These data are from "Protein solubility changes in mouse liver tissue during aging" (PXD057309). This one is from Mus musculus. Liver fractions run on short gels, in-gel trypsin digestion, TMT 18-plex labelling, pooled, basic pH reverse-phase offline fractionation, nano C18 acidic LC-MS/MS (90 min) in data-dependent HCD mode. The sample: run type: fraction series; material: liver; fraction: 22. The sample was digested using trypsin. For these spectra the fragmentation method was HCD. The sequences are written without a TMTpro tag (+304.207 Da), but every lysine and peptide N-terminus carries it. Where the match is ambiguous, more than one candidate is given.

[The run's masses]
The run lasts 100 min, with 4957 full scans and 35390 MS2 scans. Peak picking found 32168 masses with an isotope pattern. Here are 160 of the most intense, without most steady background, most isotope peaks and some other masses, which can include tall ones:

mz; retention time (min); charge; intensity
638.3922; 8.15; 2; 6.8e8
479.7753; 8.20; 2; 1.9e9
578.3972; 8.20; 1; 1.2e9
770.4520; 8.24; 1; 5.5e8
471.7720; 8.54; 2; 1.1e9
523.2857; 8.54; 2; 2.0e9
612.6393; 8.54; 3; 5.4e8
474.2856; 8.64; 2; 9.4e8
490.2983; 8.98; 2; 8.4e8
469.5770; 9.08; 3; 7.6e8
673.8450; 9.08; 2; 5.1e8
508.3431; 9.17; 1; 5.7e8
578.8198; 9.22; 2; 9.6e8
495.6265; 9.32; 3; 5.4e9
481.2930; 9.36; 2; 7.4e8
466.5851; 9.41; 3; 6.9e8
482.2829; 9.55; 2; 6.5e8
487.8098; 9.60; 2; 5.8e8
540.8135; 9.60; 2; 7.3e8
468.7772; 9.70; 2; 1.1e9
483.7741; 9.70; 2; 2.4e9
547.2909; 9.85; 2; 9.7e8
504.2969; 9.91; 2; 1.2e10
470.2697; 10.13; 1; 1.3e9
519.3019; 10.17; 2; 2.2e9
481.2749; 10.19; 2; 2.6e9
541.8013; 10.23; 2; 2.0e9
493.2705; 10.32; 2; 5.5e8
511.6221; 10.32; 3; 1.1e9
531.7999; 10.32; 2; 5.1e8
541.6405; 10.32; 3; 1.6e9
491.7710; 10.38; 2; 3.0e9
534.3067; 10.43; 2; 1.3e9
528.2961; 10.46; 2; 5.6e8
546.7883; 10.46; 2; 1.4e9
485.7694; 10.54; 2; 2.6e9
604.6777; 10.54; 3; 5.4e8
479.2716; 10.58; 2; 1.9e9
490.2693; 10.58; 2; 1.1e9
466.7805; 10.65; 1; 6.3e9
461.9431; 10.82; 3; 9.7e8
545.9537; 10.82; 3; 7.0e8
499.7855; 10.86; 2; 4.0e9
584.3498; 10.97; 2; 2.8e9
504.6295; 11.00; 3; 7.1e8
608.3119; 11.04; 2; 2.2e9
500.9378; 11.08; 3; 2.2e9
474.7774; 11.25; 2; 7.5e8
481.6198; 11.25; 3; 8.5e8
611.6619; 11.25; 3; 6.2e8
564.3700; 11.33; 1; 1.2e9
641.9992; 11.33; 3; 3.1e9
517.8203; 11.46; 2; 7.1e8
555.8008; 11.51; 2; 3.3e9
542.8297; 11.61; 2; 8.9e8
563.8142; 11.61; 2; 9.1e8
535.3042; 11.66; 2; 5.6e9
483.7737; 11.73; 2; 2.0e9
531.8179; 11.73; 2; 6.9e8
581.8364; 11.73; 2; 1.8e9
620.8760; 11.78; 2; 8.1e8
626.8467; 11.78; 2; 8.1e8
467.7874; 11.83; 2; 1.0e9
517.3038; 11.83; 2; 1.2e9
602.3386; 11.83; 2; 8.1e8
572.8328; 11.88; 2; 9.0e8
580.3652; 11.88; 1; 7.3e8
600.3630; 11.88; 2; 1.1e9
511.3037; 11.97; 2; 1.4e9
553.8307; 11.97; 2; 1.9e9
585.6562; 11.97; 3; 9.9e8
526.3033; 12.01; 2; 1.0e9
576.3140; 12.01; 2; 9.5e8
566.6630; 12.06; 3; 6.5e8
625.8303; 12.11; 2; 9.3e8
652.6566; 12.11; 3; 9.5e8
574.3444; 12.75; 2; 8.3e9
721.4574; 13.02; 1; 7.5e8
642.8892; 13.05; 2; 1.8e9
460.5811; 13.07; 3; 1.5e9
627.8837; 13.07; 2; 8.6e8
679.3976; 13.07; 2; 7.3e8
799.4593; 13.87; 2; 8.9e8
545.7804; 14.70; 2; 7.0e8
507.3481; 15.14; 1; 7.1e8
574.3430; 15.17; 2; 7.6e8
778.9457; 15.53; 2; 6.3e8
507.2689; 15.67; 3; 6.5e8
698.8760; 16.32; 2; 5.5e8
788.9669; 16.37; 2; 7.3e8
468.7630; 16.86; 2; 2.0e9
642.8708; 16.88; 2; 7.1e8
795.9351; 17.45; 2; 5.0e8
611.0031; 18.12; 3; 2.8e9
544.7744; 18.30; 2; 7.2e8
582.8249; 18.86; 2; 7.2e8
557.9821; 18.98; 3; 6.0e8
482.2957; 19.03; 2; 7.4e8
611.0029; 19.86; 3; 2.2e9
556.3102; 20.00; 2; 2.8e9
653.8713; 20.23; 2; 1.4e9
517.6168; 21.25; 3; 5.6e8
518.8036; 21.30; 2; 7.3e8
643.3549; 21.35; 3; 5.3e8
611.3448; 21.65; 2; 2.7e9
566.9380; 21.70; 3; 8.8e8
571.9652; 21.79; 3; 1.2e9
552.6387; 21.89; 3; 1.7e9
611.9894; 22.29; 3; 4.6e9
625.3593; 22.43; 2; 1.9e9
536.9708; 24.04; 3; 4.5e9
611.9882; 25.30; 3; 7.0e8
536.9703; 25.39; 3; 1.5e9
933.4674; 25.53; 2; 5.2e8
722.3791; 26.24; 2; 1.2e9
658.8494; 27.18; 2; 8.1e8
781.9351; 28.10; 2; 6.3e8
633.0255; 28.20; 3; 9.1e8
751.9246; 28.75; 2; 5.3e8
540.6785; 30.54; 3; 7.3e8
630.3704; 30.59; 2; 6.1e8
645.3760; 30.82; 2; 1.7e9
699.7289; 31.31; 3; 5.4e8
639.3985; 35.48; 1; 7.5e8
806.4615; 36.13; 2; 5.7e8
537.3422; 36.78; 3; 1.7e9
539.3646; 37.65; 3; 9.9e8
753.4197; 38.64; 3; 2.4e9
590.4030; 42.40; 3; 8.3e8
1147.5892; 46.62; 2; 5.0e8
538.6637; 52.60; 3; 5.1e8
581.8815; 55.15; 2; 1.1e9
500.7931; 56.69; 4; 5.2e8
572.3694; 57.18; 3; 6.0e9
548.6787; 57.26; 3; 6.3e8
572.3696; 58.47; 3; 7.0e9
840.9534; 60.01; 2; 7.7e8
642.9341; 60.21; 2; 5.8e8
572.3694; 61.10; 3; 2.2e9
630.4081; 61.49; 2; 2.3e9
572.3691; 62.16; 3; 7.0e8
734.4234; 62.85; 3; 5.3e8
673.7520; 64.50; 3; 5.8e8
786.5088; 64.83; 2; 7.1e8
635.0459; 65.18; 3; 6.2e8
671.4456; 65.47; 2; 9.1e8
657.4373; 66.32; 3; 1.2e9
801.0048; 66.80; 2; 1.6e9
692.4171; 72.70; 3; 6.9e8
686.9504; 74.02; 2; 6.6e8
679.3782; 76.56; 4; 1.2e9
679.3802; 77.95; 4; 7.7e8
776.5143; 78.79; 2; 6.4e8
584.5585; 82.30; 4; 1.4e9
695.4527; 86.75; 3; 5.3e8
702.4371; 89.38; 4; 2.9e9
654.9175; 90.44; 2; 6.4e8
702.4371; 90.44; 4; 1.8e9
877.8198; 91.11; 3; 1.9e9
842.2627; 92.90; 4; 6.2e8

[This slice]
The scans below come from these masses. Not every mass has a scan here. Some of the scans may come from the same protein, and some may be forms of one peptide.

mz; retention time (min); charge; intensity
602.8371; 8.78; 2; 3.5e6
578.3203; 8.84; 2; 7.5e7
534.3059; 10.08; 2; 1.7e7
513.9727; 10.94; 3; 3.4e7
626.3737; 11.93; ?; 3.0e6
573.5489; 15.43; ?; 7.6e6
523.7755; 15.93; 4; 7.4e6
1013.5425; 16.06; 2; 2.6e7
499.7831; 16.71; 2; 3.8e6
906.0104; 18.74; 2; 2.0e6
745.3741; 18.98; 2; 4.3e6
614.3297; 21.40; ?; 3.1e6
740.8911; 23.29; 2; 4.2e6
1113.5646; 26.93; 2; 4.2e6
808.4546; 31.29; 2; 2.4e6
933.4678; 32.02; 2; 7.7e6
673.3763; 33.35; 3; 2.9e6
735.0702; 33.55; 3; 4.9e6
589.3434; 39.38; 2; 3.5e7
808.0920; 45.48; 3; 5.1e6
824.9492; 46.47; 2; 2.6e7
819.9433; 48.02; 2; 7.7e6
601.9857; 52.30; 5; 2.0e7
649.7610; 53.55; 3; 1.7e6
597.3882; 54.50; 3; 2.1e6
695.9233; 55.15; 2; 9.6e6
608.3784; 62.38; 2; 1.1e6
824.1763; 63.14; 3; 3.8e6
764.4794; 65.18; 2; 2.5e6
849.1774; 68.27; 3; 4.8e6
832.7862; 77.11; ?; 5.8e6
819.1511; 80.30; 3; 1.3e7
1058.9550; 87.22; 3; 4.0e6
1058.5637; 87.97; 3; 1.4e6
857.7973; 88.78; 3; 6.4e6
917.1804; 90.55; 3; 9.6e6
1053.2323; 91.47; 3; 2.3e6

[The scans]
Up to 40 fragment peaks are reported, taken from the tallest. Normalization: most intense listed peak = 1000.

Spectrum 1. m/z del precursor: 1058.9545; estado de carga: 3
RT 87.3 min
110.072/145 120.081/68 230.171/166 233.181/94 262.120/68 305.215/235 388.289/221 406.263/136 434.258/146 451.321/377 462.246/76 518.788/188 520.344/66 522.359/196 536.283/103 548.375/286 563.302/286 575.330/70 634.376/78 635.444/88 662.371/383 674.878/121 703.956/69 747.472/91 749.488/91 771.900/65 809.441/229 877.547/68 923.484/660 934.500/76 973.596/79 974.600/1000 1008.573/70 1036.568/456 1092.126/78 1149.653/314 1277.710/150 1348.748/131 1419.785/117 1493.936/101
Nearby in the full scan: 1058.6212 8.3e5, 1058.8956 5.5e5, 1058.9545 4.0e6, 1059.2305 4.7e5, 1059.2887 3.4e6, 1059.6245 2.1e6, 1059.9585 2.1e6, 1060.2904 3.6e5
Peak identities: 120.081 imm. F; 262.120 internal FN; 305.215 whole tag; 406.263 a1; 434.258 b1; 451.321 y1; 520.344 internal SK; 522.359 y2; 563.302 b2; 634.376 a3; 635.444 y3; 662.371 b3; 703.956 y8++; 747.472 y9++; 749.488 y4; 809.441 b4; 877.547 y6; 923.484 b5; 974.600 y7; 1008.573 a6; 1036.568 b6; 1092.126 b14-H2O++; 1149.653 b7; 1277.710 b8; 1348.748 b9; 1419.785 b10; 1493.936 y9
Assignment: EEVFNILQAAYVSKPGANLAK [99%]

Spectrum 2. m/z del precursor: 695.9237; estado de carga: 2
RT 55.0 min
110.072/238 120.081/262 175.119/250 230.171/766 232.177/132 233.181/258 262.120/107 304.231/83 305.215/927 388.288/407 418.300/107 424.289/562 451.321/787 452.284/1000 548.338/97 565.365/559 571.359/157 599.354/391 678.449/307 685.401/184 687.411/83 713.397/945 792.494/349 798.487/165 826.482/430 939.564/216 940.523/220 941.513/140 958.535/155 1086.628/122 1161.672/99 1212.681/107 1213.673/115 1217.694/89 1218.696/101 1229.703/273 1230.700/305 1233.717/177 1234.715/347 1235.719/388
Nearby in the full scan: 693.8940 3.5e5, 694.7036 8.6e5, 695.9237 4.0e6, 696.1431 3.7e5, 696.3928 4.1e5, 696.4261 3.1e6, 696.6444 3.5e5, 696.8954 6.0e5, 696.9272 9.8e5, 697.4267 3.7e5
Peak identities: 120.081 imm. F; 262.120 internal FGG; 305.215 whole tag; 424.289 a1; 451.321 y1; 452.284 b1; 571.359 a2; 599.354 b2; 678.449 y3; 685.401 a4; 687.411 parent-NH3++; 713.397 b4; 792.494 y5; 939.564 y6; 940.523 b6
Assignment: FFGGRAK [80%]; another sequence or form [20%]

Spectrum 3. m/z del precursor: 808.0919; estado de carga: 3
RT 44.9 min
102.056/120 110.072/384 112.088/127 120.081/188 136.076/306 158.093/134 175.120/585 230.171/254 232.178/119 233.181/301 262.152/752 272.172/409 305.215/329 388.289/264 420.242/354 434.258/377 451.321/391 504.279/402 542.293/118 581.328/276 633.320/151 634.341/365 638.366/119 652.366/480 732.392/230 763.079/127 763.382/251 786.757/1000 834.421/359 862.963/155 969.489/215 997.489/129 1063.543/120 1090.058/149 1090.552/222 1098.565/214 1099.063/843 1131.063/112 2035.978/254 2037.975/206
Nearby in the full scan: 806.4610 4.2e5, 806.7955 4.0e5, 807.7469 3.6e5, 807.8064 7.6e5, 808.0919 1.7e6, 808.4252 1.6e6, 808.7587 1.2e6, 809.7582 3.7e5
Peak identities: 102.056 imm. E; 112.088 imm. R-NH3; 136.076 imm. Y; 158.093 y1-NH3; 175.120 y1; 262.152 y2; 305.215 whole tag; 420.242 b1; 504.279 y4; 633.320 y5; 634.341 b3; 732.392 y6; 763.382 b4; 786.757 parent-CH4SO+++; 834.421 b5; 969.489 a6; 997.489 b6
Assignment: DVDEAYM(ox)NKVELESR [99%]

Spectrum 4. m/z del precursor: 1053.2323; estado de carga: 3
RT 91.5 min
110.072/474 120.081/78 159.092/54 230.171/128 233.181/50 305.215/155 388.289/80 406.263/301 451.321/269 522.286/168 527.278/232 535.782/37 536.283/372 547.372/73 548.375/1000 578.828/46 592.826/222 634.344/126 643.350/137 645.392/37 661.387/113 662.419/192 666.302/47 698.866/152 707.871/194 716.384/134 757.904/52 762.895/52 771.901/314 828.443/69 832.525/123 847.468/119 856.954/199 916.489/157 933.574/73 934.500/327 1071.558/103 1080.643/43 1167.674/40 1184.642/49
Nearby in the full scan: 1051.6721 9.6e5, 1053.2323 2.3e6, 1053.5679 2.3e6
Peak identities: 110.072 imm. H; 120.081 imm. F; 159.092 imm. W; 305.215 whole tag; 406.263 b1; 451.321 y1; 527.278 b7-H2O++; 536.283 b7++; 548.375 y2; 592.826 b8++; 634.344 b9-H2O++; 643.350 b9++; 645.392 y3-NH3; 661.387 b4; 662.419 y3; 666.302 internal PGTWSH; 698.866 b10-H2O++; 707.871 b10++; 762.895 b11-H2O++; 771.901 b11++; 828.443 b12++; 832.525 y5; 847.468 b5; 856.954 b13++; 916.489 b6-H2O; 933.574 y6; 934.500 b6; 1071.558 b7; 1080.643 y7; 1167.674 y8; 1184.642 b8
Assignment: TPGTWSHITEQIGMFSFTGLNPK [99%]

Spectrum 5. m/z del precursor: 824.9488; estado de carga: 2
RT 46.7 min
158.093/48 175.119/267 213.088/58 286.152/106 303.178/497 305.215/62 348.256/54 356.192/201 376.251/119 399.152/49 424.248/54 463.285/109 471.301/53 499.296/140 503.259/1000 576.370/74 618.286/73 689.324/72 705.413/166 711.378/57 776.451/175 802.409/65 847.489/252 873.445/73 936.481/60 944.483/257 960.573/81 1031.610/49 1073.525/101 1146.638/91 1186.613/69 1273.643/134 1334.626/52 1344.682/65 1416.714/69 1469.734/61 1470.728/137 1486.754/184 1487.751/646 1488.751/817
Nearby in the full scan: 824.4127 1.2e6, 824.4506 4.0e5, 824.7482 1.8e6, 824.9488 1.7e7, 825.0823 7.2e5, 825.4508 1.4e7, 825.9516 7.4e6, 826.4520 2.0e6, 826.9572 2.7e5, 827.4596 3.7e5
Peak identities: 158.093 y1-NH3; 175.119 y1; 286.152 y2-NH3; 303.178 y2; 305.215 whole tag; 348.256 a1; 376.251 b1; 463.285 b2; 503.259 y4; 576.370 b3; 618.286 y5; 689.324 y6; 705.413 b4; 776.451 b5; 802.409 y7; 847.489 b6; 873.445 y8; 944.483 y9; 960.573 b7; 1031.610 b8; 1073.525 y10; 1146.638 b9; 1186.613 y11; 1273.643 y12
Assignment: ASLEAAIADAEQR [99%]

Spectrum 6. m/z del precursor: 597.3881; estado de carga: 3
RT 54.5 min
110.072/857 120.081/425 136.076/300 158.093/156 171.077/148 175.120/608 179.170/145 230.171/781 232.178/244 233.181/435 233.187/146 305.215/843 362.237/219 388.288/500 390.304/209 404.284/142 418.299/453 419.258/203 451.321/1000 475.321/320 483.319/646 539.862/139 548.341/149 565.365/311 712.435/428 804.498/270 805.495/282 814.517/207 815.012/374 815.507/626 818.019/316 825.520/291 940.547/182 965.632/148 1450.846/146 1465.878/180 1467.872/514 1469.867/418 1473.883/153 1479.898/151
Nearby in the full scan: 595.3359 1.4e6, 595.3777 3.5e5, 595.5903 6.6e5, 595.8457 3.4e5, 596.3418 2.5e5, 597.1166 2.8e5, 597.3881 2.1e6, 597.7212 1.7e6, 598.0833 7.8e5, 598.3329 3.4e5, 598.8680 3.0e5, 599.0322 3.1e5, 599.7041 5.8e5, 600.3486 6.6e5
Peak identities: 120.081 imm. F; 305.215 whole tag; 390.304 a1; 418.299 b1; 451.321 y1; 483.319 b3++; 539.862 b4++; 548.341 y2-NH3; 565.365 y2; 712.435 y3; 825.520 y4; 940.547 y5; 965.632 b3
Assignment: LKDIFNK [99%]

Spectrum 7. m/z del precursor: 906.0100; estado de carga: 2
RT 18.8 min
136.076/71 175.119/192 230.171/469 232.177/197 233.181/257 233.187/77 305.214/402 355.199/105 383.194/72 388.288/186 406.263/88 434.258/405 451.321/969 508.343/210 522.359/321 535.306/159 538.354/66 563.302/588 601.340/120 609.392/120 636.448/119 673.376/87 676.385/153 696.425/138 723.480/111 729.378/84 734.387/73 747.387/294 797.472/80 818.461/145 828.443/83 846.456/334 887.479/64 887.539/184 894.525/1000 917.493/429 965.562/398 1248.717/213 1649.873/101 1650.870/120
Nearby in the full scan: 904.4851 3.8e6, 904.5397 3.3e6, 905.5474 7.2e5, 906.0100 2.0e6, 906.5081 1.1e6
Peak identities: 305.214 whole tag; 355.199 internal PSVA; 406.263 a1; 434.258 b1; 451.321 y1; 508.343 y2; 535.306 a2; 563.302 b2; 609.392 y3; 696.425 y4; 729.378 b4-H2O; 747.387 b4; 797.472 y5; 818.461 a5; 828.443 b5-H2O; 846.456 b5; 894.525 y6; 917.493 b6; 965.562 y7; 1248.717 y10
Assignment: EEPSVAPTSTGK [99%]

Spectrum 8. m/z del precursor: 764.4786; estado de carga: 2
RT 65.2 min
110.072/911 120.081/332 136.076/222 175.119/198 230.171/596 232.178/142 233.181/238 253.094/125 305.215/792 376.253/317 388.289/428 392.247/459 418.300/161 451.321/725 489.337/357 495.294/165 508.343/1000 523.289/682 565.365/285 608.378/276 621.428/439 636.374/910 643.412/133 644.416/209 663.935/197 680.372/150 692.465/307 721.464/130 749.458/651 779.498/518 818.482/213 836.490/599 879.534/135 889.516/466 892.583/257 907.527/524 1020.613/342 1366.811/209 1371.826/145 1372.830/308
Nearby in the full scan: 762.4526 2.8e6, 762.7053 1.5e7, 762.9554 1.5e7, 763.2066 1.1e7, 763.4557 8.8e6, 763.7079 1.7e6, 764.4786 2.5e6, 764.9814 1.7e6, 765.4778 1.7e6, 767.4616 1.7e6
Peak identities: 305.215 whole tag; 392.247 b1; 451.321 y1; 495.294 a2; 508.343 y2; 523.289 b2; 608.378 a3; 621.428 y3; 636.374 b3; 692.465 y4; 721.464 a4; 749.458 b4; 779.498 y5; 818.482 b5-H2O; 836.490 b5; 879.534 a6; 889.516 b6-H2O; 892.583 y6; 907.527 b6; 1020.613 b7
Assignment: SMLLSAIGK [99%]

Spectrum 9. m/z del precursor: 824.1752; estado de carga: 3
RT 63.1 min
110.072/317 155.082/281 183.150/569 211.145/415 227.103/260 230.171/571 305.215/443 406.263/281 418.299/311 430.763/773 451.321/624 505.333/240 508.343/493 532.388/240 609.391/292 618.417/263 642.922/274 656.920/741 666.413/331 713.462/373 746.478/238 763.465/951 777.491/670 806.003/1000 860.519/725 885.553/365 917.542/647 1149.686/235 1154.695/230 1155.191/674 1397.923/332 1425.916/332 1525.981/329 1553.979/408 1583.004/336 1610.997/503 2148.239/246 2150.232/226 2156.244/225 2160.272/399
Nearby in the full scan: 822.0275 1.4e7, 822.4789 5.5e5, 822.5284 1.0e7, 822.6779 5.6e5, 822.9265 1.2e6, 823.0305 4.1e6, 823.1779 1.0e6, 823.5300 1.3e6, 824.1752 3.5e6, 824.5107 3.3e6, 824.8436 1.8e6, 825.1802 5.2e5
Peak identities: 155.082 internal GP; 183.150 internal PL-CO; 211.145 internal PL; 305.215 whole tag; 406.263 b1; 430.763 y6++; 451.321 y1; 505.333 b2; 508.343 y2; 609.391 y3; 618.417 b3; 656.920 b9++; 666.413 y4; 713.462 b10++; 746.478 b4; 763.465 y5; 777.491 b11++; 806.003 b12++; 860.519 y6; 885.553 b5-NH3; 917.542 y7; 1397.923 a10; 1425.916 b10; 1525.981 a11; 1553.979 b11; 1583.004 a12; 1610.997 b12
Assignment: TVLQRPLSLIQGPPGTGK [99%]

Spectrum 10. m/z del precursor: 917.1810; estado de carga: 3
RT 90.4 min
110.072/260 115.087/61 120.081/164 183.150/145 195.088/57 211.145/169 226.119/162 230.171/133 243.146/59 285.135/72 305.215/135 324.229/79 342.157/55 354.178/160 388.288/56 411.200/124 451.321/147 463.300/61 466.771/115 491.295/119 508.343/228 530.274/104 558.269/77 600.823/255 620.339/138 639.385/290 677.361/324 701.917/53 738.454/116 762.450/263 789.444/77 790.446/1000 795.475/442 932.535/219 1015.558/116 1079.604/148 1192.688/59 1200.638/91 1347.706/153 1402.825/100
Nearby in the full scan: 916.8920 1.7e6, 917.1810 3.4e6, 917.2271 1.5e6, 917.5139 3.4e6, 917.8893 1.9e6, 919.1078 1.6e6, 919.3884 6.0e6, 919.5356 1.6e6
Peak identities: 110.072 imm. H; 120.081 imm. F; 183.150 internal LP-CO; 195.088 internal HG; 211.145 internal LP; 226.119 internal PQ; 285.135 internal FH; 305.215 whole tag; 324.229 internal PII; 342.157 internal FHG; 354.178 internal PQQ; 411.200 internal PQQG; 451.321 y1; 463.300 a1; 466.771 y6++; 491.295 b1; 508.343 y2; 558.269 internal PQQGF; 620.339 b2; 639.385 y3; 677.361 b3; 701.917 y10++; 738.454 y4; 762.450 a4; 790.446 b4; 795.475 y5; 932.535 y6; 1015.558 b6; 1079.604 y7; 1192.688 y8; 1200.638 b8; 1347.706 b9; 1402.825 y10
Assignment: WEGLPQQGFPIIFHGVMGK [99%]

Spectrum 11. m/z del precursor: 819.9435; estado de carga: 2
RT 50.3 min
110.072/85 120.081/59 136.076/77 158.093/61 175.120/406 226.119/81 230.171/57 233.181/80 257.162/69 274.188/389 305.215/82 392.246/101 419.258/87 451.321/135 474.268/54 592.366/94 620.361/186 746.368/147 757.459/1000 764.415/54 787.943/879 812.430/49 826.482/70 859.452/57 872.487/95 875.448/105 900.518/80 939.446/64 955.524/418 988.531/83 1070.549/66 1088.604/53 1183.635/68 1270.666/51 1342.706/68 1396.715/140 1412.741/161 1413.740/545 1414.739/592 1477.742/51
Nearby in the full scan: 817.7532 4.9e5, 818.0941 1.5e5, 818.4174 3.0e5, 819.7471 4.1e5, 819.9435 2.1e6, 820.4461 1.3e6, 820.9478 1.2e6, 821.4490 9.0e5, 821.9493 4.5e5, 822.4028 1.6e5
Peak identities: 158.093 y1-NH3; 175.120 y1; 257.162 y2-NH3; 274.188 y2; 305.215 whole tag; 392.246 b1; 474.268 y4; 592.366 a3; 620.361 b3; 757.459 y7; 787.943 parent-CH4SO++; 872.487 y8; 875.448 b6-CH4SO; 939.446 b6; 955.524 y9-CH4SO; 988.531 b7-CH4SO; 1070.549 y10-CH4SO; 1183.635 y11-CH4SO
Assignment: SLDM(ox)DGIIAEVR [99%]

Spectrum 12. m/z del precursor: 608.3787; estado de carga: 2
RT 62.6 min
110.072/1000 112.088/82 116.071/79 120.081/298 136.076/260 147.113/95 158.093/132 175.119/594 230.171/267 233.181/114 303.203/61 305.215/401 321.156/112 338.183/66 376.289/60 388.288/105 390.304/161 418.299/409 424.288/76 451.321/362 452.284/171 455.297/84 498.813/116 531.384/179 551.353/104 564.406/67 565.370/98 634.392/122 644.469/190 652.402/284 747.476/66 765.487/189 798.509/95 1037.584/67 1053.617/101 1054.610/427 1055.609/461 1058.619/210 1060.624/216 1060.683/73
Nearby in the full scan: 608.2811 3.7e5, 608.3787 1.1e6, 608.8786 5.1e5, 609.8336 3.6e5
Peak identities: 112.088 imm. R-NH3; 120.081 imm. F; 136.076 imm. Y; 158.093 y1-NH3; 175.119 y1; 305.215 whole tag; 321.156 y2-NH3; 338.183 y2; 424.288 a1; 452.284 b1; 551.353 b2; 634.392 b3-H2O; 652.402 b3; 747.476 b4-H2O; 765.487 b4
Assignment: FVTLLYR [99%]

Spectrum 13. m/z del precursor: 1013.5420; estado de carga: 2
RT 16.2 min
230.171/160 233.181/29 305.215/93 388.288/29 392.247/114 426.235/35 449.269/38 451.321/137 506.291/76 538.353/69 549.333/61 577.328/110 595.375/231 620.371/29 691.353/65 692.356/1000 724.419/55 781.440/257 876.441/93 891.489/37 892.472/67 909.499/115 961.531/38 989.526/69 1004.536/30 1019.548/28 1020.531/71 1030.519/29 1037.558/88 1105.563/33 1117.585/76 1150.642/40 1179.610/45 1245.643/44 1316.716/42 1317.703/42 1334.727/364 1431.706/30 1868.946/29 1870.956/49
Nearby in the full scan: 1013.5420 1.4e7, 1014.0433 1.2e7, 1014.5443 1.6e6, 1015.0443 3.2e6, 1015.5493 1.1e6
Peak identities: 305.215 whole tag; 392.247 b1; 426.235 internal PSLQ; 449.269 b2; 451.321 y1; 506.291 b3; 538.353 y2; 549.333 a4; 577.328 b4; 595.375 y3; 692.356 b5; 724.419 y4; 781.440 y5; 876.441 b7; 891.489 y6-H2O; 892.472 y6-NH3; 909.499 y6; 961.531 a8; 989.526 b8; 1004.536 parent-H2O++; 1019.548 y7-H2O; 1020.531 y7-NH3; 1037.558 y7; 1117.585 b9; 1150.642 y8; 1245.643 b10; 1316.716 y10-H2O; 1317.703 y10-NH3; 1334.727 y10; 1431.706 b12
Assignment: SGGADPSLQQGEGSK [99%]

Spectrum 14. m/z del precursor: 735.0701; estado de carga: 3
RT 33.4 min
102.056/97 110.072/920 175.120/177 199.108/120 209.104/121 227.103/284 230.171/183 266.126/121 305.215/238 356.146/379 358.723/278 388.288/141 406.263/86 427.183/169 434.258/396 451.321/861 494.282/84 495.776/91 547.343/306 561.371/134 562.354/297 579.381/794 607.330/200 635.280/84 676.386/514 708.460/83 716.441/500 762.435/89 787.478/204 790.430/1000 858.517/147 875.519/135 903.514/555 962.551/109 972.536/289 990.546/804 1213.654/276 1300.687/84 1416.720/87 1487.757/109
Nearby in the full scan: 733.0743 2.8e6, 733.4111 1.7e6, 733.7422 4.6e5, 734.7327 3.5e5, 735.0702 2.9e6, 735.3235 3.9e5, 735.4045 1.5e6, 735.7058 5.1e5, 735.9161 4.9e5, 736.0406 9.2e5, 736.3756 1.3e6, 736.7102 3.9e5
Peak identities: 102.056 imm. E; 110.072 imm. H; 199.108 internal PE-CO; 209.104 internal AH; 227.103 internal PE; 266.126 internal HQ; 305.215 whole tag; 356.146 internal PEE; 358.723 y3++; 406.263 a1; 427.183 internal PEEA; 434.258 b1; 451.321 y1; 494.282 y6++; 547.343 b2; 561.371 y2-H2O; 562.354 y2-NH3; 579.381 y2; 607.330 y8++; 635.280 internal PEEAAH; 676.386 b3; 716.441 y3; 762.435 a4; 787.478 y4; 790.430 b4; 858.517 y5; 875.519 a5; 903.514 b5; 962.551 a6; 972.536 b6-H2O; 990.546 b6; 1213.654 y8; 1300.687 y9; 1416.720 b10; 1487.757 b11
Assignment: ELENLSPEEAAHQK [99%]

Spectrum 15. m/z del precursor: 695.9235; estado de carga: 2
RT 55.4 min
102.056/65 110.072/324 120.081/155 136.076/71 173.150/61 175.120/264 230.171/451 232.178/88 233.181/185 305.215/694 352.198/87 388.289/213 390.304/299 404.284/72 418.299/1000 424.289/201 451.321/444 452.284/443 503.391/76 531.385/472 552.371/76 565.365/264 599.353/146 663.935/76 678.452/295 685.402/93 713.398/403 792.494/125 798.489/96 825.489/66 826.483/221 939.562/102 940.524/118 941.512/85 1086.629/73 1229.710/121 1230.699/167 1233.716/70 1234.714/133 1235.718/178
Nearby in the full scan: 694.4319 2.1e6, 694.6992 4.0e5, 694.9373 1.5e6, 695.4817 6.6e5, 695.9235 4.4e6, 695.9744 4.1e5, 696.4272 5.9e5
Peak identities: 120.081 imm. F; 305.215 whole tag; 424.289 a1; 451.321 y1; 452.284 b1; 599.353 b2; 678.452 y3; 685.402 a4; 713.398 b4; 792.494 y5; 939.562 y6; 940.524 b6
Assignment: FFGGRAK [80%]; another sequence or form [20%]

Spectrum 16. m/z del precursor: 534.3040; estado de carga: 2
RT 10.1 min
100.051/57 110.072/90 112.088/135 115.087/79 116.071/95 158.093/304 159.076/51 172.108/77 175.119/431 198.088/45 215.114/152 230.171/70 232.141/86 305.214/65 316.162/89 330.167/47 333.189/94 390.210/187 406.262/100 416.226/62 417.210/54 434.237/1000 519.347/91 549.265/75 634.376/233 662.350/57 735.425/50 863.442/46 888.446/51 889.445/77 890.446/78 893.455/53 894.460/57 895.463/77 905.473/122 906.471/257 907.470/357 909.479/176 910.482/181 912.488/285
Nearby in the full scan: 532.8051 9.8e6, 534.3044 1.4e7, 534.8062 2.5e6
Peak identities: 112.088 imm. R-NH3; 158.093 y1-NH3; 159.076 internal TG; 175.119 y1; 215.114 y2-NH3; 232.141 y2; 305.214 whole tag; 316.162 y3-NH3; 330.167 internal LDT; 333.189 y3; 406.262 b1; 416.226 y4-H2O; 417.210 y4-NH3; 434.237 y4; 519.347 b2; 549.265 y5; 634.376 b3; 662.350 y6; 735.425 b4
Assignment: TLDTTGR [90%]

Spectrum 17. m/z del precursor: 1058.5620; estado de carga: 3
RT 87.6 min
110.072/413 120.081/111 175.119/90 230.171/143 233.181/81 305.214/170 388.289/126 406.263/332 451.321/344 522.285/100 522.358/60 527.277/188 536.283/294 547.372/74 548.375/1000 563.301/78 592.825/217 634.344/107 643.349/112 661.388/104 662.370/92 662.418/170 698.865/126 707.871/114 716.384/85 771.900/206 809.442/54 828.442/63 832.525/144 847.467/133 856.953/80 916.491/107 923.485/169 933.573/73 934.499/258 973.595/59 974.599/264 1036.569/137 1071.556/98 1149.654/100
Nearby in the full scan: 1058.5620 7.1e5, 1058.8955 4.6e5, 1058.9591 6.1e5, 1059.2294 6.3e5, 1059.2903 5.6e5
Compared with scan 4, this peptide measures about 15.99 Da heavier. Shared peaks include scan 4's b11++, b12++, b13++, y1, y2, y3, y5 and y6.
Peak identities: 110.072 imm. H; 120.081 imm. F; 305.214 whole tag; 406.263 b1; 451.321 y1; 527.277 b7-H2O++; 536.283 b7++; 548.375 y2; 592.825 b8++; 634.344 b9-H2O++; 643.349 b9++; 661.388 b4; 662.418 y3; 698.865 b10-H2O++; 707.871 b10++; 771.900 b11++; 828.442 b12++; 832.525 y5; 847.467 b5; 856.953 b13++; 916.491 b6-H2O; 933.573 y6; 934.499 b6; 1071.556 b7; 1149.654 y8-H2O
Assignment: TPGTWSHITEQIGM(ox)FSFTGLNPK [99%]
Looks chimeric with: EEVFNILQAAYVSKPGANLAK (3+, m/z 1058.95): 522.358 y2; 563.301 b2; 662.370 b3; 809.442 b4; 923.485 b5; 974.599 y7; 1036.569 b6

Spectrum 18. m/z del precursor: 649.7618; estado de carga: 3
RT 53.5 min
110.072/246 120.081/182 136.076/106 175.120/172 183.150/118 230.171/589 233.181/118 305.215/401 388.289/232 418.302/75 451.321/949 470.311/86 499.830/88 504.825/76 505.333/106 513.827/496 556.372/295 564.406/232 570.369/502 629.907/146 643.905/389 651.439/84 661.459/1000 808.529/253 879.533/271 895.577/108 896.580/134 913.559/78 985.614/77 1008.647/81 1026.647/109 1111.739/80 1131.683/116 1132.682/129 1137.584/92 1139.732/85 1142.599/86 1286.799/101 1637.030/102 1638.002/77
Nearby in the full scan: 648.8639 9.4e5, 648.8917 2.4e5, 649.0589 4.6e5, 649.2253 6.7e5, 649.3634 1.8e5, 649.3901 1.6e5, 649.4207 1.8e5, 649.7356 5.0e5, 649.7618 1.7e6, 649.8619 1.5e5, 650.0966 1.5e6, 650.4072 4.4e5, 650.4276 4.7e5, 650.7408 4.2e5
Peak identities: 120.081 imm. F; 305.215 whole tag; 451.321 y1; 470.311 b3++; 504.825 y6++; 513.827 b4++; 564.406 y2; 570.369 b5++; 643.905 b6++; 661.459 y3; 808.529 y4; 1008.647 y6; 1026.647 b4; 1111.739 a5; 1139.732 b5; 1286.799 b6
Assignment: KTTSLFPIK [90%]

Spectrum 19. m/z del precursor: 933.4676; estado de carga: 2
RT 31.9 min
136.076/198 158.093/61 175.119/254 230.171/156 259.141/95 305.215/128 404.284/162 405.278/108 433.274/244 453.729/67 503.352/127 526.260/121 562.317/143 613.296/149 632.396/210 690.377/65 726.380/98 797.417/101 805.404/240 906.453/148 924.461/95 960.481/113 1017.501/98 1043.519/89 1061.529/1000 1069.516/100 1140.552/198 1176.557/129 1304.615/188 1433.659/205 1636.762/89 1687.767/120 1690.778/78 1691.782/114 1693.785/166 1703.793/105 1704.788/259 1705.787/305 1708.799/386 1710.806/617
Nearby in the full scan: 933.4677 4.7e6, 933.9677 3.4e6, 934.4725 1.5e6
Peak identities: 136.076 imm. Y; 158.093 y1-NH3; 175.119 y1; 259.141 y2-NH3; 305.215 whole tag; 405.278 a1; 433.274 b1; 526.260 y4; 562.317 b2; 613.296 y5; 690.377 b3; 726.380 y6; 797.417 y7; 805.404 b4; 906.453 b5; 924.461 parent-H2O++; 960.481 y8; 1043.519 y9-H2O; 1061.529 y9; 1069.516 b6; 1140.552 b7; 1176.557 y10; 1304.615 y11; 1433.659 y12
Assignment: QEQDTYALSSYTR [99%]

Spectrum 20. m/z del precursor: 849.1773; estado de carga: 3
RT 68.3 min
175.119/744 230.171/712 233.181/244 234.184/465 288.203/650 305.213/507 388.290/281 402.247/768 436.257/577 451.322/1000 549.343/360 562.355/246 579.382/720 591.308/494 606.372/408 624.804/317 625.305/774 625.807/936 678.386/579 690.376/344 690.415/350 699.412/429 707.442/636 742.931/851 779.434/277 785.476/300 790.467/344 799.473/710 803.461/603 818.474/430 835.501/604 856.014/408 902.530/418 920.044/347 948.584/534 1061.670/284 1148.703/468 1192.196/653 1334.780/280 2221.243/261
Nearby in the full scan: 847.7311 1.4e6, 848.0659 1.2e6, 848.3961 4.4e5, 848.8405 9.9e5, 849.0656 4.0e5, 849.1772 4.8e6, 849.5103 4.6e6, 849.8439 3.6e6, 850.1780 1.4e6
Peak identities: 305.213 whole tag; 436.257 b1; 451.322 y1; 549.343 b2; 562.355 y2-NH3; 579.382 y2; 606.372 b5++; 678.386 b3; 690.415 y3-NH3; 699.412 b6++; 707.442 y3; 742.931 b7++; 779.434 b4; 790.467 b8-H2O++; 799.473 b8++; 818.474 y4-NH3; 835.501 y4; 856.014 b9++; 920.044 b10++; 948.584 y5; 1061.670 y6; 1148.703 y7; 1334.780 y8
Assignment: MLETKWSLLQQQK [99%]

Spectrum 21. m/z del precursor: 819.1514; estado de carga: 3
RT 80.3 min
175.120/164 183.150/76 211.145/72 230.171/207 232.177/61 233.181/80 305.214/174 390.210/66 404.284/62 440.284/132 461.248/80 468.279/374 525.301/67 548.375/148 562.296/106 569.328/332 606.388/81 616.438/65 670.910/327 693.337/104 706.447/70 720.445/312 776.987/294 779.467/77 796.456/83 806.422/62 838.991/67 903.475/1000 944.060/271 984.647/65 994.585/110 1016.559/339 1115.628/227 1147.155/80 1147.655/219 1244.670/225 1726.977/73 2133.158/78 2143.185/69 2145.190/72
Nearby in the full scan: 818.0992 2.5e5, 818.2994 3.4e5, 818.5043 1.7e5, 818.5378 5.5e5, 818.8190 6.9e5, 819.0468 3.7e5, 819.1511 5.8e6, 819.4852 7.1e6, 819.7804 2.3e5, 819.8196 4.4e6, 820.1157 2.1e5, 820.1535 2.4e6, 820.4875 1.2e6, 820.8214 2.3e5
Peak identities: 175.120 y1; 183.150 internal PL-CO; 211.145 internal PL; 305.214 whole tag; 390.210 y4; 440.284 a1; 461.248 y5; 468.279 b1; 562.296 y6; 569.328 b2; 606.388 b5++; 670.910 b6++; 693.337 y7; 720.445 b7++; 776.987 b8++; 779.467 b4; 806.422 y8; 838.991 y13++; 903.475 y9; 944.060 y15++; 984.647 internal PLKEVL; 994.585 y16++; 1016.559 y10; 1115.628 y11; 1244.670 y12
Assignment: YTPLKEVLPLMTAAGSR [99%]

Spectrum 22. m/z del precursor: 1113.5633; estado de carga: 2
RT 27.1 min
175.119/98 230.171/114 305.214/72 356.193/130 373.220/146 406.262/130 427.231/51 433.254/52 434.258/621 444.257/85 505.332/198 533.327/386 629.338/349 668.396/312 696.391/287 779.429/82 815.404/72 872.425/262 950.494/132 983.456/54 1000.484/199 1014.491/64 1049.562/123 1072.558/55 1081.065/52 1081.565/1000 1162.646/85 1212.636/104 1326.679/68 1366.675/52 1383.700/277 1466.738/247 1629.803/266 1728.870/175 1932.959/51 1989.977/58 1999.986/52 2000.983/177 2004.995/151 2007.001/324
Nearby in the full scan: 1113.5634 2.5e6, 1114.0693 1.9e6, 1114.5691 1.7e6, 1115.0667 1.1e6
Peak identities: 175.119 y1; 305.214 whole tag; 356.193 y3-NH3; 373.220 y3; 406.262 a1; 427.231 y4-NH3; 434.258 b1; 444.257 y4; 505.332 a2; 533.327 b2; 629.338 y6; 668.396 a3; 696.391 b3; 779.429 b4-CH4SO; 815.404 y8; 872.425 y9; 950.494 b6-CH4SO; 983.456 y10-NH3; 1000.484 y10; 1014.491 b6; 1049.562 b7-CH4SO; 1081.565 parent-CH4SO++; 1162.646 b8-CH4SO; 1212.636 y12; 1326.679 y13; 1366.675 y14-NH3; 1383.700 y14; 1466.738 y15-CH4SO; 1629.803 y16-CH4SO; 1728.870 y17-CH4SO; 1932.959 b16-H2O
Assignment: EVYM(ox)GNVIQGGEGQAPTR [99%]

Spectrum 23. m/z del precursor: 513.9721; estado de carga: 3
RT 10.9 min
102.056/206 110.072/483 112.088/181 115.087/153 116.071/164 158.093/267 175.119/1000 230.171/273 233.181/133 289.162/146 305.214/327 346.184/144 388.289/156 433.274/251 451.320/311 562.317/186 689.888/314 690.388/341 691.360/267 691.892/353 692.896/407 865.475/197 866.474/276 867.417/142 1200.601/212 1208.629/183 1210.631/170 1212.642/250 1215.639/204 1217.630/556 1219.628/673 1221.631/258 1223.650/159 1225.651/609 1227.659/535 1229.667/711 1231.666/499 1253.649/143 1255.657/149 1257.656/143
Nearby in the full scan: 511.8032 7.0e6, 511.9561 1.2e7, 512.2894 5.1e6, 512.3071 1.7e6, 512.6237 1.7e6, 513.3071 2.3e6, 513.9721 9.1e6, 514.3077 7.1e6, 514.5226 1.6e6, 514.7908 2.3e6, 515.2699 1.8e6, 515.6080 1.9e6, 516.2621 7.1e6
Peak identities: 102.056 imm. E; 112.088 imm. R-NH3; 158.093 y1-NH3; 175.119 y1; 305.214 whole tag; 433.274 b1; 562.317 b2; 691.360 b3
Assignment: QEELKER [80%]; QEELERK [15%]

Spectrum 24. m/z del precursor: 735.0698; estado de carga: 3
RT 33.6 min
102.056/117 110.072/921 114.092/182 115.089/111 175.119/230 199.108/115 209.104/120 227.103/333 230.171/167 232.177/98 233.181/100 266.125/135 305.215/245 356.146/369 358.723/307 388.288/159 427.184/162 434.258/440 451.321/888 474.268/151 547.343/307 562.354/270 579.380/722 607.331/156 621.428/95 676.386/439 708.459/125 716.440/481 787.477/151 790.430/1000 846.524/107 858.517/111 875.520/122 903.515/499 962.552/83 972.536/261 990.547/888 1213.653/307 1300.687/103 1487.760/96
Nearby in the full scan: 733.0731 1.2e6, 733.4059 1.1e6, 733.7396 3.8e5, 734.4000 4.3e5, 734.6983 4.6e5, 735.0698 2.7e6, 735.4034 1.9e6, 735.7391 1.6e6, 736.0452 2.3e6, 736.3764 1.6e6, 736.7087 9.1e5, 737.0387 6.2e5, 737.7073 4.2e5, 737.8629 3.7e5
Same precursor as scan 14 and at about the same time. Recurring here: scan 14's y2, y3, y3++, y4, y5, y8, y8++ and y9.
Peak identities: 102.056 imm. E; 110.072 imm. H; 199.108 internal PE-CO; 209.104 internal AH; 227.103 internal PE; 266.125 internal HQ; 305.215 whole tag; 356.146 internal PEE; 358.723 y3++; 427.184 internal PEEA; 434.258 b1; 451.321 y1; 547.343 b2; 562.354 y2-NH3; 579.380 y2; 607.331 y8++; 676.386 b3; 716.440 y3; 787.477 y4; 790.430 b4; 858.517 y5; 875.520 a5; 903.515 b5; 962.552 a6; 972.536 b6-H2O; 990.547 b6; 1213.653 y8; 1300.687 y9; 1487.760 b11
Assignment: ELENLSPEEAAHQK [99%]

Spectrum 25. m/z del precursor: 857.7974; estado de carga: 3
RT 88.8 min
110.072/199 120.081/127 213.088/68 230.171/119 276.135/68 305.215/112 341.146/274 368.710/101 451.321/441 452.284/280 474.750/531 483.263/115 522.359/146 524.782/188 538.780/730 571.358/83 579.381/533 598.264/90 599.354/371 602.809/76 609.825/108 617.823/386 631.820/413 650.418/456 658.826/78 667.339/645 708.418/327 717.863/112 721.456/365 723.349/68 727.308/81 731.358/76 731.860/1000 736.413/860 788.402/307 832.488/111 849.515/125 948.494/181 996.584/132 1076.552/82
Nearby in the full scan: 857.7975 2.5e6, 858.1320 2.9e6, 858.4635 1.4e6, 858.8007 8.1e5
Peak identities: 110.072 imm. H; 120.081 imm. F; 213.088 internal PD; 276.135 internal FQ; 305.215 whole tag; 341.146 internal PDQ; 368.710 b3++; 451.321 y1; 452.284 b1; 474.750 b5++; 522.359 y2; 538.780 b6++; 571.358 a2; 579.381 y3; 598.264 internal PDQWA; 599.354 b2; 631.820 b7++; 650.418 y4; 658.826 b8-NH3++; 667.339 b8++; 708.418 a3; 721.456 y5; 723.349 b9-NH3++; 727.308 internal PDQWAE; 731.860 b9++; 736.413 b3; 788.402 b10++; 832.488 y6-NH3; 849.515 y6; 948.494 b5; 996.584 y7; 1076.552 b6
Assignment: FFHPDQWAELFQAAGAK [99%]

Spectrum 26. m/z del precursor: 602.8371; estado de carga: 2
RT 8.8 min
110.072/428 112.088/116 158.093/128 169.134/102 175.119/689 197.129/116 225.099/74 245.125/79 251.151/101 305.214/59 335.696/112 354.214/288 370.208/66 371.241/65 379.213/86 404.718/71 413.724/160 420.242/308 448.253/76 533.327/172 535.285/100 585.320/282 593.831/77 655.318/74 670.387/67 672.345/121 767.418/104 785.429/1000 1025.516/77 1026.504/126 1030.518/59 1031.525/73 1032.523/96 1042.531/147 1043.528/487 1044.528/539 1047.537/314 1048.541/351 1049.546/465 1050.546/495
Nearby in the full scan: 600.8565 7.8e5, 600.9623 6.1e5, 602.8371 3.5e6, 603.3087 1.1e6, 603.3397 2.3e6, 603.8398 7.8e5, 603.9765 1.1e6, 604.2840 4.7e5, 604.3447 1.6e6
Peak identities: 110.072 imm. H; 112.088 imm. R-NH3; 158.093 y1-NH3; 175.119 y1; 225.099 internal HS; 245.125 y2-NH3; 251.151 internal IH; 305.214 whole tag; 370.208 b4-H2O++; 379.213 b4++; 413.724 b5-H2O++; 420.242 b1; 448.253 y4; 533.327 b2; 535.285 y5; 593.831 parent-H2O++; 655.318 y6-NH3; 670.387 b3; 672.345 y6; 767.418 y7-H2O; 785.429 y7
Assignment: DIHSSVSR [99%]

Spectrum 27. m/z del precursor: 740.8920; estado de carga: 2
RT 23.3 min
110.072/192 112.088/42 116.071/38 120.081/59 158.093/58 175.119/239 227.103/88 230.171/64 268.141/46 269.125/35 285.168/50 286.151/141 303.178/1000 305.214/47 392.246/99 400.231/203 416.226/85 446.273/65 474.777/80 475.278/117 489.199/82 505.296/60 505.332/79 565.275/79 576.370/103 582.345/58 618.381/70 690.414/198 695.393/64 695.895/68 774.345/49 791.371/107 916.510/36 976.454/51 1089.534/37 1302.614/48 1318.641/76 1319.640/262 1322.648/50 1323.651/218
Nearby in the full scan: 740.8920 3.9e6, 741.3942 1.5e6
Peak identities: 112.088 imm. R-NH3; 120.081 imm. F; 158.093 y1-NH3; 175.119 y1; 227.103 internal PE; 285.168 y2-H2O; 286.151 y2-NH3; 303.178 y2; 305.214 whole tag; 392.246 b1; 489.199 internal PEFD; 505.332 b2; 565.275 y4; 576.370 b3; 690.414 b4; 774.345 y6-NH3; 791.371 y6; 916.510 b6; 976.454 y8; 1089.534 y9
Assignment: SIANPEFDQR [99%]

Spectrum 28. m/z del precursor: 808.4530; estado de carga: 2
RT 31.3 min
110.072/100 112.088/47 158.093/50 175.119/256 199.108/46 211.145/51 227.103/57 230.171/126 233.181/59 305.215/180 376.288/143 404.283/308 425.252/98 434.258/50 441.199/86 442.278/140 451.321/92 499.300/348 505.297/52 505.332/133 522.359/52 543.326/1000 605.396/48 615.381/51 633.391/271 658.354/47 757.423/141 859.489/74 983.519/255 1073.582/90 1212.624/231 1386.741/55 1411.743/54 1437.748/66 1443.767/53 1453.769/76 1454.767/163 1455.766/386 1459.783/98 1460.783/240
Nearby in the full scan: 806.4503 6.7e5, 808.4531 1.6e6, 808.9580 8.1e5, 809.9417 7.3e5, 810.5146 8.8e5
Peak identities: 112.088 imm. R-NH3; 158.093 y1-NH3; 175.119 y1; 199.108 internal TP; 211.145 internal PL; 227.103 internal PE; 305.215 whole tag; 376.288 a1; 404.283 b1; 425.252 y4-NH3; 441.199 internal PEVD; 442.278 y4; 505.332 b2; 543.326 y5; 605.396 a3; 615.381 b3-H2O; 633.391 b3; 658.354 y6; 757.423 y7; 859.489 b5; 983.519 y9; 1073.582 b7; 1212.624 y11
Assignment: VTQPEVDTPLGR [99%]

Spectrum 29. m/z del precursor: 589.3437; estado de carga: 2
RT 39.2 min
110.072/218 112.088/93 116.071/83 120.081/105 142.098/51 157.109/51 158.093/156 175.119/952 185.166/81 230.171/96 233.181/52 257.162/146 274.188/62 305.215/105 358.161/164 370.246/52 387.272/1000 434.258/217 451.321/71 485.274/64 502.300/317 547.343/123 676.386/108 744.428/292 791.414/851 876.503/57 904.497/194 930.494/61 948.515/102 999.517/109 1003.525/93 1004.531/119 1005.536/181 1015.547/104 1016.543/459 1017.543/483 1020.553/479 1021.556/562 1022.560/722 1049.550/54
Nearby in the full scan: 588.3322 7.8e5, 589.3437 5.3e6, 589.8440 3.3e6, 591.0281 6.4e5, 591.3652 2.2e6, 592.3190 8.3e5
Peak identities: 112.088 imm. R-NH3; 157.109 y1-H2O; 158.093 y1-NH3; 175.119 y1; 257.162 y2-NH3; 274.188 y2; 305.215 whole tag; 358.161 internal LED; 370.246 y3-NH3; 387.272 y3; 434.258 b1; 485.274 y4-NH3; 502.300 y4; 547.343 b2; 676.386 b3; 744.428 y6; 791.414 b4; 876.503 a5; 904.497 b5
Assignment: ELEDLVR [99%]

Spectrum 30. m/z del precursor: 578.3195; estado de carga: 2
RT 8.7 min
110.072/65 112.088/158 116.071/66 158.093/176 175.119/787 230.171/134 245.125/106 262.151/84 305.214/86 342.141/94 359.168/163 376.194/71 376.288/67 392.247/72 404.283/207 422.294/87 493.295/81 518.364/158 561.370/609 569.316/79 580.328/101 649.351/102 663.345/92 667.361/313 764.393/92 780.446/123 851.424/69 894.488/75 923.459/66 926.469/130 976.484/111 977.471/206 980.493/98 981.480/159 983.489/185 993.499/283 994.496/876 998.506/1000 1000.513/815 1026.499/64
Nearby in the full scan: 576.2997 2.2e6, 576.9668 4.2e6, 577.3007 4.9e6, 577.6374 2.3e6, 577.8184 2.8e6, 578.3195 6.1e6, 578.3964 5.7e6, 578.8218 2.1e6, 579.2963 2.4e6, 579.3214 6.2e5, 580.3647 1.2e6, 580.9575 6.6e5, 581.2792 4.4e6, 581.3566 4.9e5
Peak identities: 112.088 imm. R-NH3; 158.093 y1-NH3; 175.119 y1; 245.125 y2-NH3; 262.151 y2; 305.214 whole tag; 359.168 y3-NH3; 376.194 y3; 392.247 b1; 493.295 b2; 569.316 parent-H2O++; 580.328 b3; 649.351 b4-H2O; 663.345 y6; 667.361 b4; 764.393 y7; 780.446 b5; 894.488 b6
Assignment: STSSLNSR [99%]

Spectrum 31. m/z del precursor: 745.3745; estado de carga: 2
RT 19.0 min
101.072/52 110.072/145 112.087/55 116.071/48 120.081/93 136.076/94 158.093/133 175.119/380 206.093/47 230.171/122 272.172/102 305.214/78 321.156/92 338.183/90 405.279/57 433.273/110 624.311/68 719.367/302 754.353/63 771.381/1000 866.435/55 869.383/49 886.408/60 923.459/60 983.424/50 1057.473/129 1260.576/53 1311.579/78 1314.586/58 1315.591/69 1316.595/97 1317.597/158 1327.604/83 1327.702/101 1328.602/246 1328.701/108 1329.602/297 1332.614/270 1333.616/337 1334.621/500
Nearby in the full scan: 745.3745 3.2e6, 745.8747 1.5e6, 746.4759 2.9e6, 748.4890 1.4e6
Peak identities: 101.072 imm. Q; 112.087 imm. R-NH3; 120.081 imm. F; 136.076 imm. Y; 158.093 y1-NH3; 175.119 y1; 305.214 whole tag; 321.156 y2-NH3; 338.183 y2; 405.279 a1; 433.273 b1; 624.311 y5; 719.367 b4; 754.353 y6-NH3; 771.381 y6; 866.435 b5; 869.383 y7-NH3; 886.408 y7; 923.459 b6; 983.424 y8-NH3; 1057.473 y9
Assignment: QGNDFGTQYR [99%]

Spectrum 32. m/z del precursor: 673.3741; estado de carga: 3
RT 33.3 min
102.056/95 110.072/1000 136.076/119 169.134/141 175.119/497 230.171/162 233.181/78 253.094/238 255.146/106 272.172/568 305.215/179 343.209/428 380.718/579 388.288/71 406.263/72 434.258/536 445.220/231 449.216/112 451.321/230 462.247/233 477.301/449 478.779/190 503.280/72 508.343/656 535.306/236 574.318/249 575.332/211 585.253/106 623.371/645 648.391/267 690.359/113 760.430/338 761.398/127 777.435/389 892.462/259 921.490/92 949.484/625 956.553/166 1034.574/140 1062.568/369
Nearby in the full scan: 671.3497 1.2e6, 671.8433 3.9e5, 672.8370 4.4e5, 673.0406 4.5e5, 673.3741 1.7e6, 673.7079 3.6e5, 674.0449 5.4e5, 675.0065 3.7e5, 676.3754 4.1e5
Peak identities: 102.056 imm. E; 110.072 imm. H; 253.094 internal HD; 305.215 whole tag; 380.718 y4++; 406.263 a1; 434.258 b1; 449.216 internal PVHD; 451.321 y1; 478.779 y6++; 508.343 y2; 535.306 b2; 623.371 y3; 648.391 b3; 760.430 y4; 777.435 b4; 892.462 b5; 921.490 a6; 949.484 b6; 956.553 y6; 1034.574 a7; 1062.568 b7
Assignment: ETLEDGLPVHDGK [99%]

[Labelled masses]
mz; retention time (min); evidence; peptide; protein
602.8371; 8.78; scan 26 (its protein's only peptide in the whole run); DIHSSVSR; Rmnd5a (or a close relative) (rests on one peptide)
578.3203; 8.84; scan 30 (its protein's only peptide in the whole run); STSSLNSR; Clec4f (rests on one peptide)
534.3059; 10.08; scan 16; TLDTTGR; Cpt1a
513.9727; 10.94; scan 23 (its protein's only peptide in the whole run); QEELKER (uncertain); Ehbp1, if the peptide is right (rests on one peptide)
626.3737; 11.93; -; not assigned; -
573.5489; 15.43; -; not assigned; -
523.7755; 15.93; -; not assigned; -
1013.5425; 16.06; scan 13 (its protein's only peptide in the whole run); SGGADPSLQQGEGSK; Signal recognition particle 19 kDa protein (Q8BZ07) (rests on one peptide)
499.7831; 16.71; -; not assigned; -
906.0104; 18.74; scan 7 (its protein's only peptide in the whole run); EEPSVAPTSTGK; Ndufaf2 (rests on one peptide)
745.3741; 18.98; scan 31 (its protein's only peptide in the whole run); QGNDFGTQYR; Msra (rests on one peptide)
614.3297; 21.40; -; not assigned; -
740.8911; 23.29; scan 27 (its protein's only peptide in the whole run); SIANPEFDQR; Itgb2 (rests on one peptide)
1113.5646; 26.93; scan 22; EVYM(ox)GNVIQGGEGQAPTR; Acat1
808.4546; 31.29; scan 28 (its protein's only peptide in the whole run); VTQPEVDTPLGR; Ces3a (rests on one peptide)
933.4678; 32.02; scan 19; QEQDTYALSSYTR; Acat1
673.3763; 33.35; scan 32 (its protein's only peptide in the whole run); ETLEDGLPVHDGK; Hmox2 (rests on one peptide)
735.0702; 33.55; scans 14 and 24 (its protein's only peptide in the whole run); ELENLSPEEAAHQK; Hnf1a (rests on one peptide)
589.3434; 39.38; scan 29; ELEDLVR; Sirt2
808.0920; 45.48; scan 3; DVDEAYM(ox)NKVELESR; Krt8 (or a close relative)
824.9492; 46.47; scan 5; ASLEAAIADAEQR; Krt8 (or a close relative)
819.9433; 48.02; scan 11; SLDM(ox)DGIIAEVR; Krt8 (or a close relative)
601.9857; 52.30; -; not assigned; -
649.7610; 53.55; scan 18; KTTSLFPIK; Snx1
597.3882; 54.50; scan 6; LKDIFNK; Atrx
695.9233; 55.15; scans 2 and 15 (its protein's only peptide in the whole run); FFGGRAK (uncertain); Kcnk5, if the peptide is right (rests on one peptide)
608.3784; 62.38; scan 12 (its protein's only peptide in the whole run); FVTLLYR; Acp2 (rests on one peptide)
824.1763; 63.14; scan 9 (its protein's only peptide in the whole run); TVLQRPLSLIQGPPGTGK; Upf1 (rests on one peptide)
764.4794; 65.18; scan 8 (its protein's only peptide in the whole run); SMLLSAIGK; Abcf2 (rests on one peptide)
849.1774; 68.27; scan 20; MLETKWSLLQQQK; Krt8 (or a close relative)
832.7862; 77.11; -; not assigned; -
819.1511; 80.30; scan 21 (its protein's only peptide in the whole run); YTPLKEVLPLMTAAGSR; Nlrx1 (rests on one peptide)
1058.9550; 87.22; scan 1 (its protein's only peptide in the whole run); EEVFNILQAAYVSKPGANLAK; Met (rests on one peptide)
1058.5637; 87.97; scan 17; TPGTWSHITEQIGM(ox)FSFTGLNPK; Got1
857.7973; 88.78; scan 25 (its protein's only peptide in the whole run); FFHPDQWAELFQAAGAK; Fuca1 (rests on one peptide)
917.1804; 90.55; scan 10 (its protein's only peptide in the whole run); WEGLPQQGFPIIFHGVMGK; Mov10 (rests on one peptide)
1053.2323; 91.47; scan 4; TPGTWSHITEQIGMFSFTGLNPK; Got1

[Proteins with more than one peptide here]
- Scans 3, 5, 11 and 20: 4 peptides of Keratin, type II cytoskeletal 8 (Krt8, P11679). These scans cover residues 124-136, 205-219, 259-270 and 335-347 of its 490 residues.
- Scans 19 and 22: 2 peptides of Acetyl-CoA acetyltransferase, mitochondrial (Acat1, Q8QZT1). These scans cover residues 85-102 and 206-218 of its 424 residues.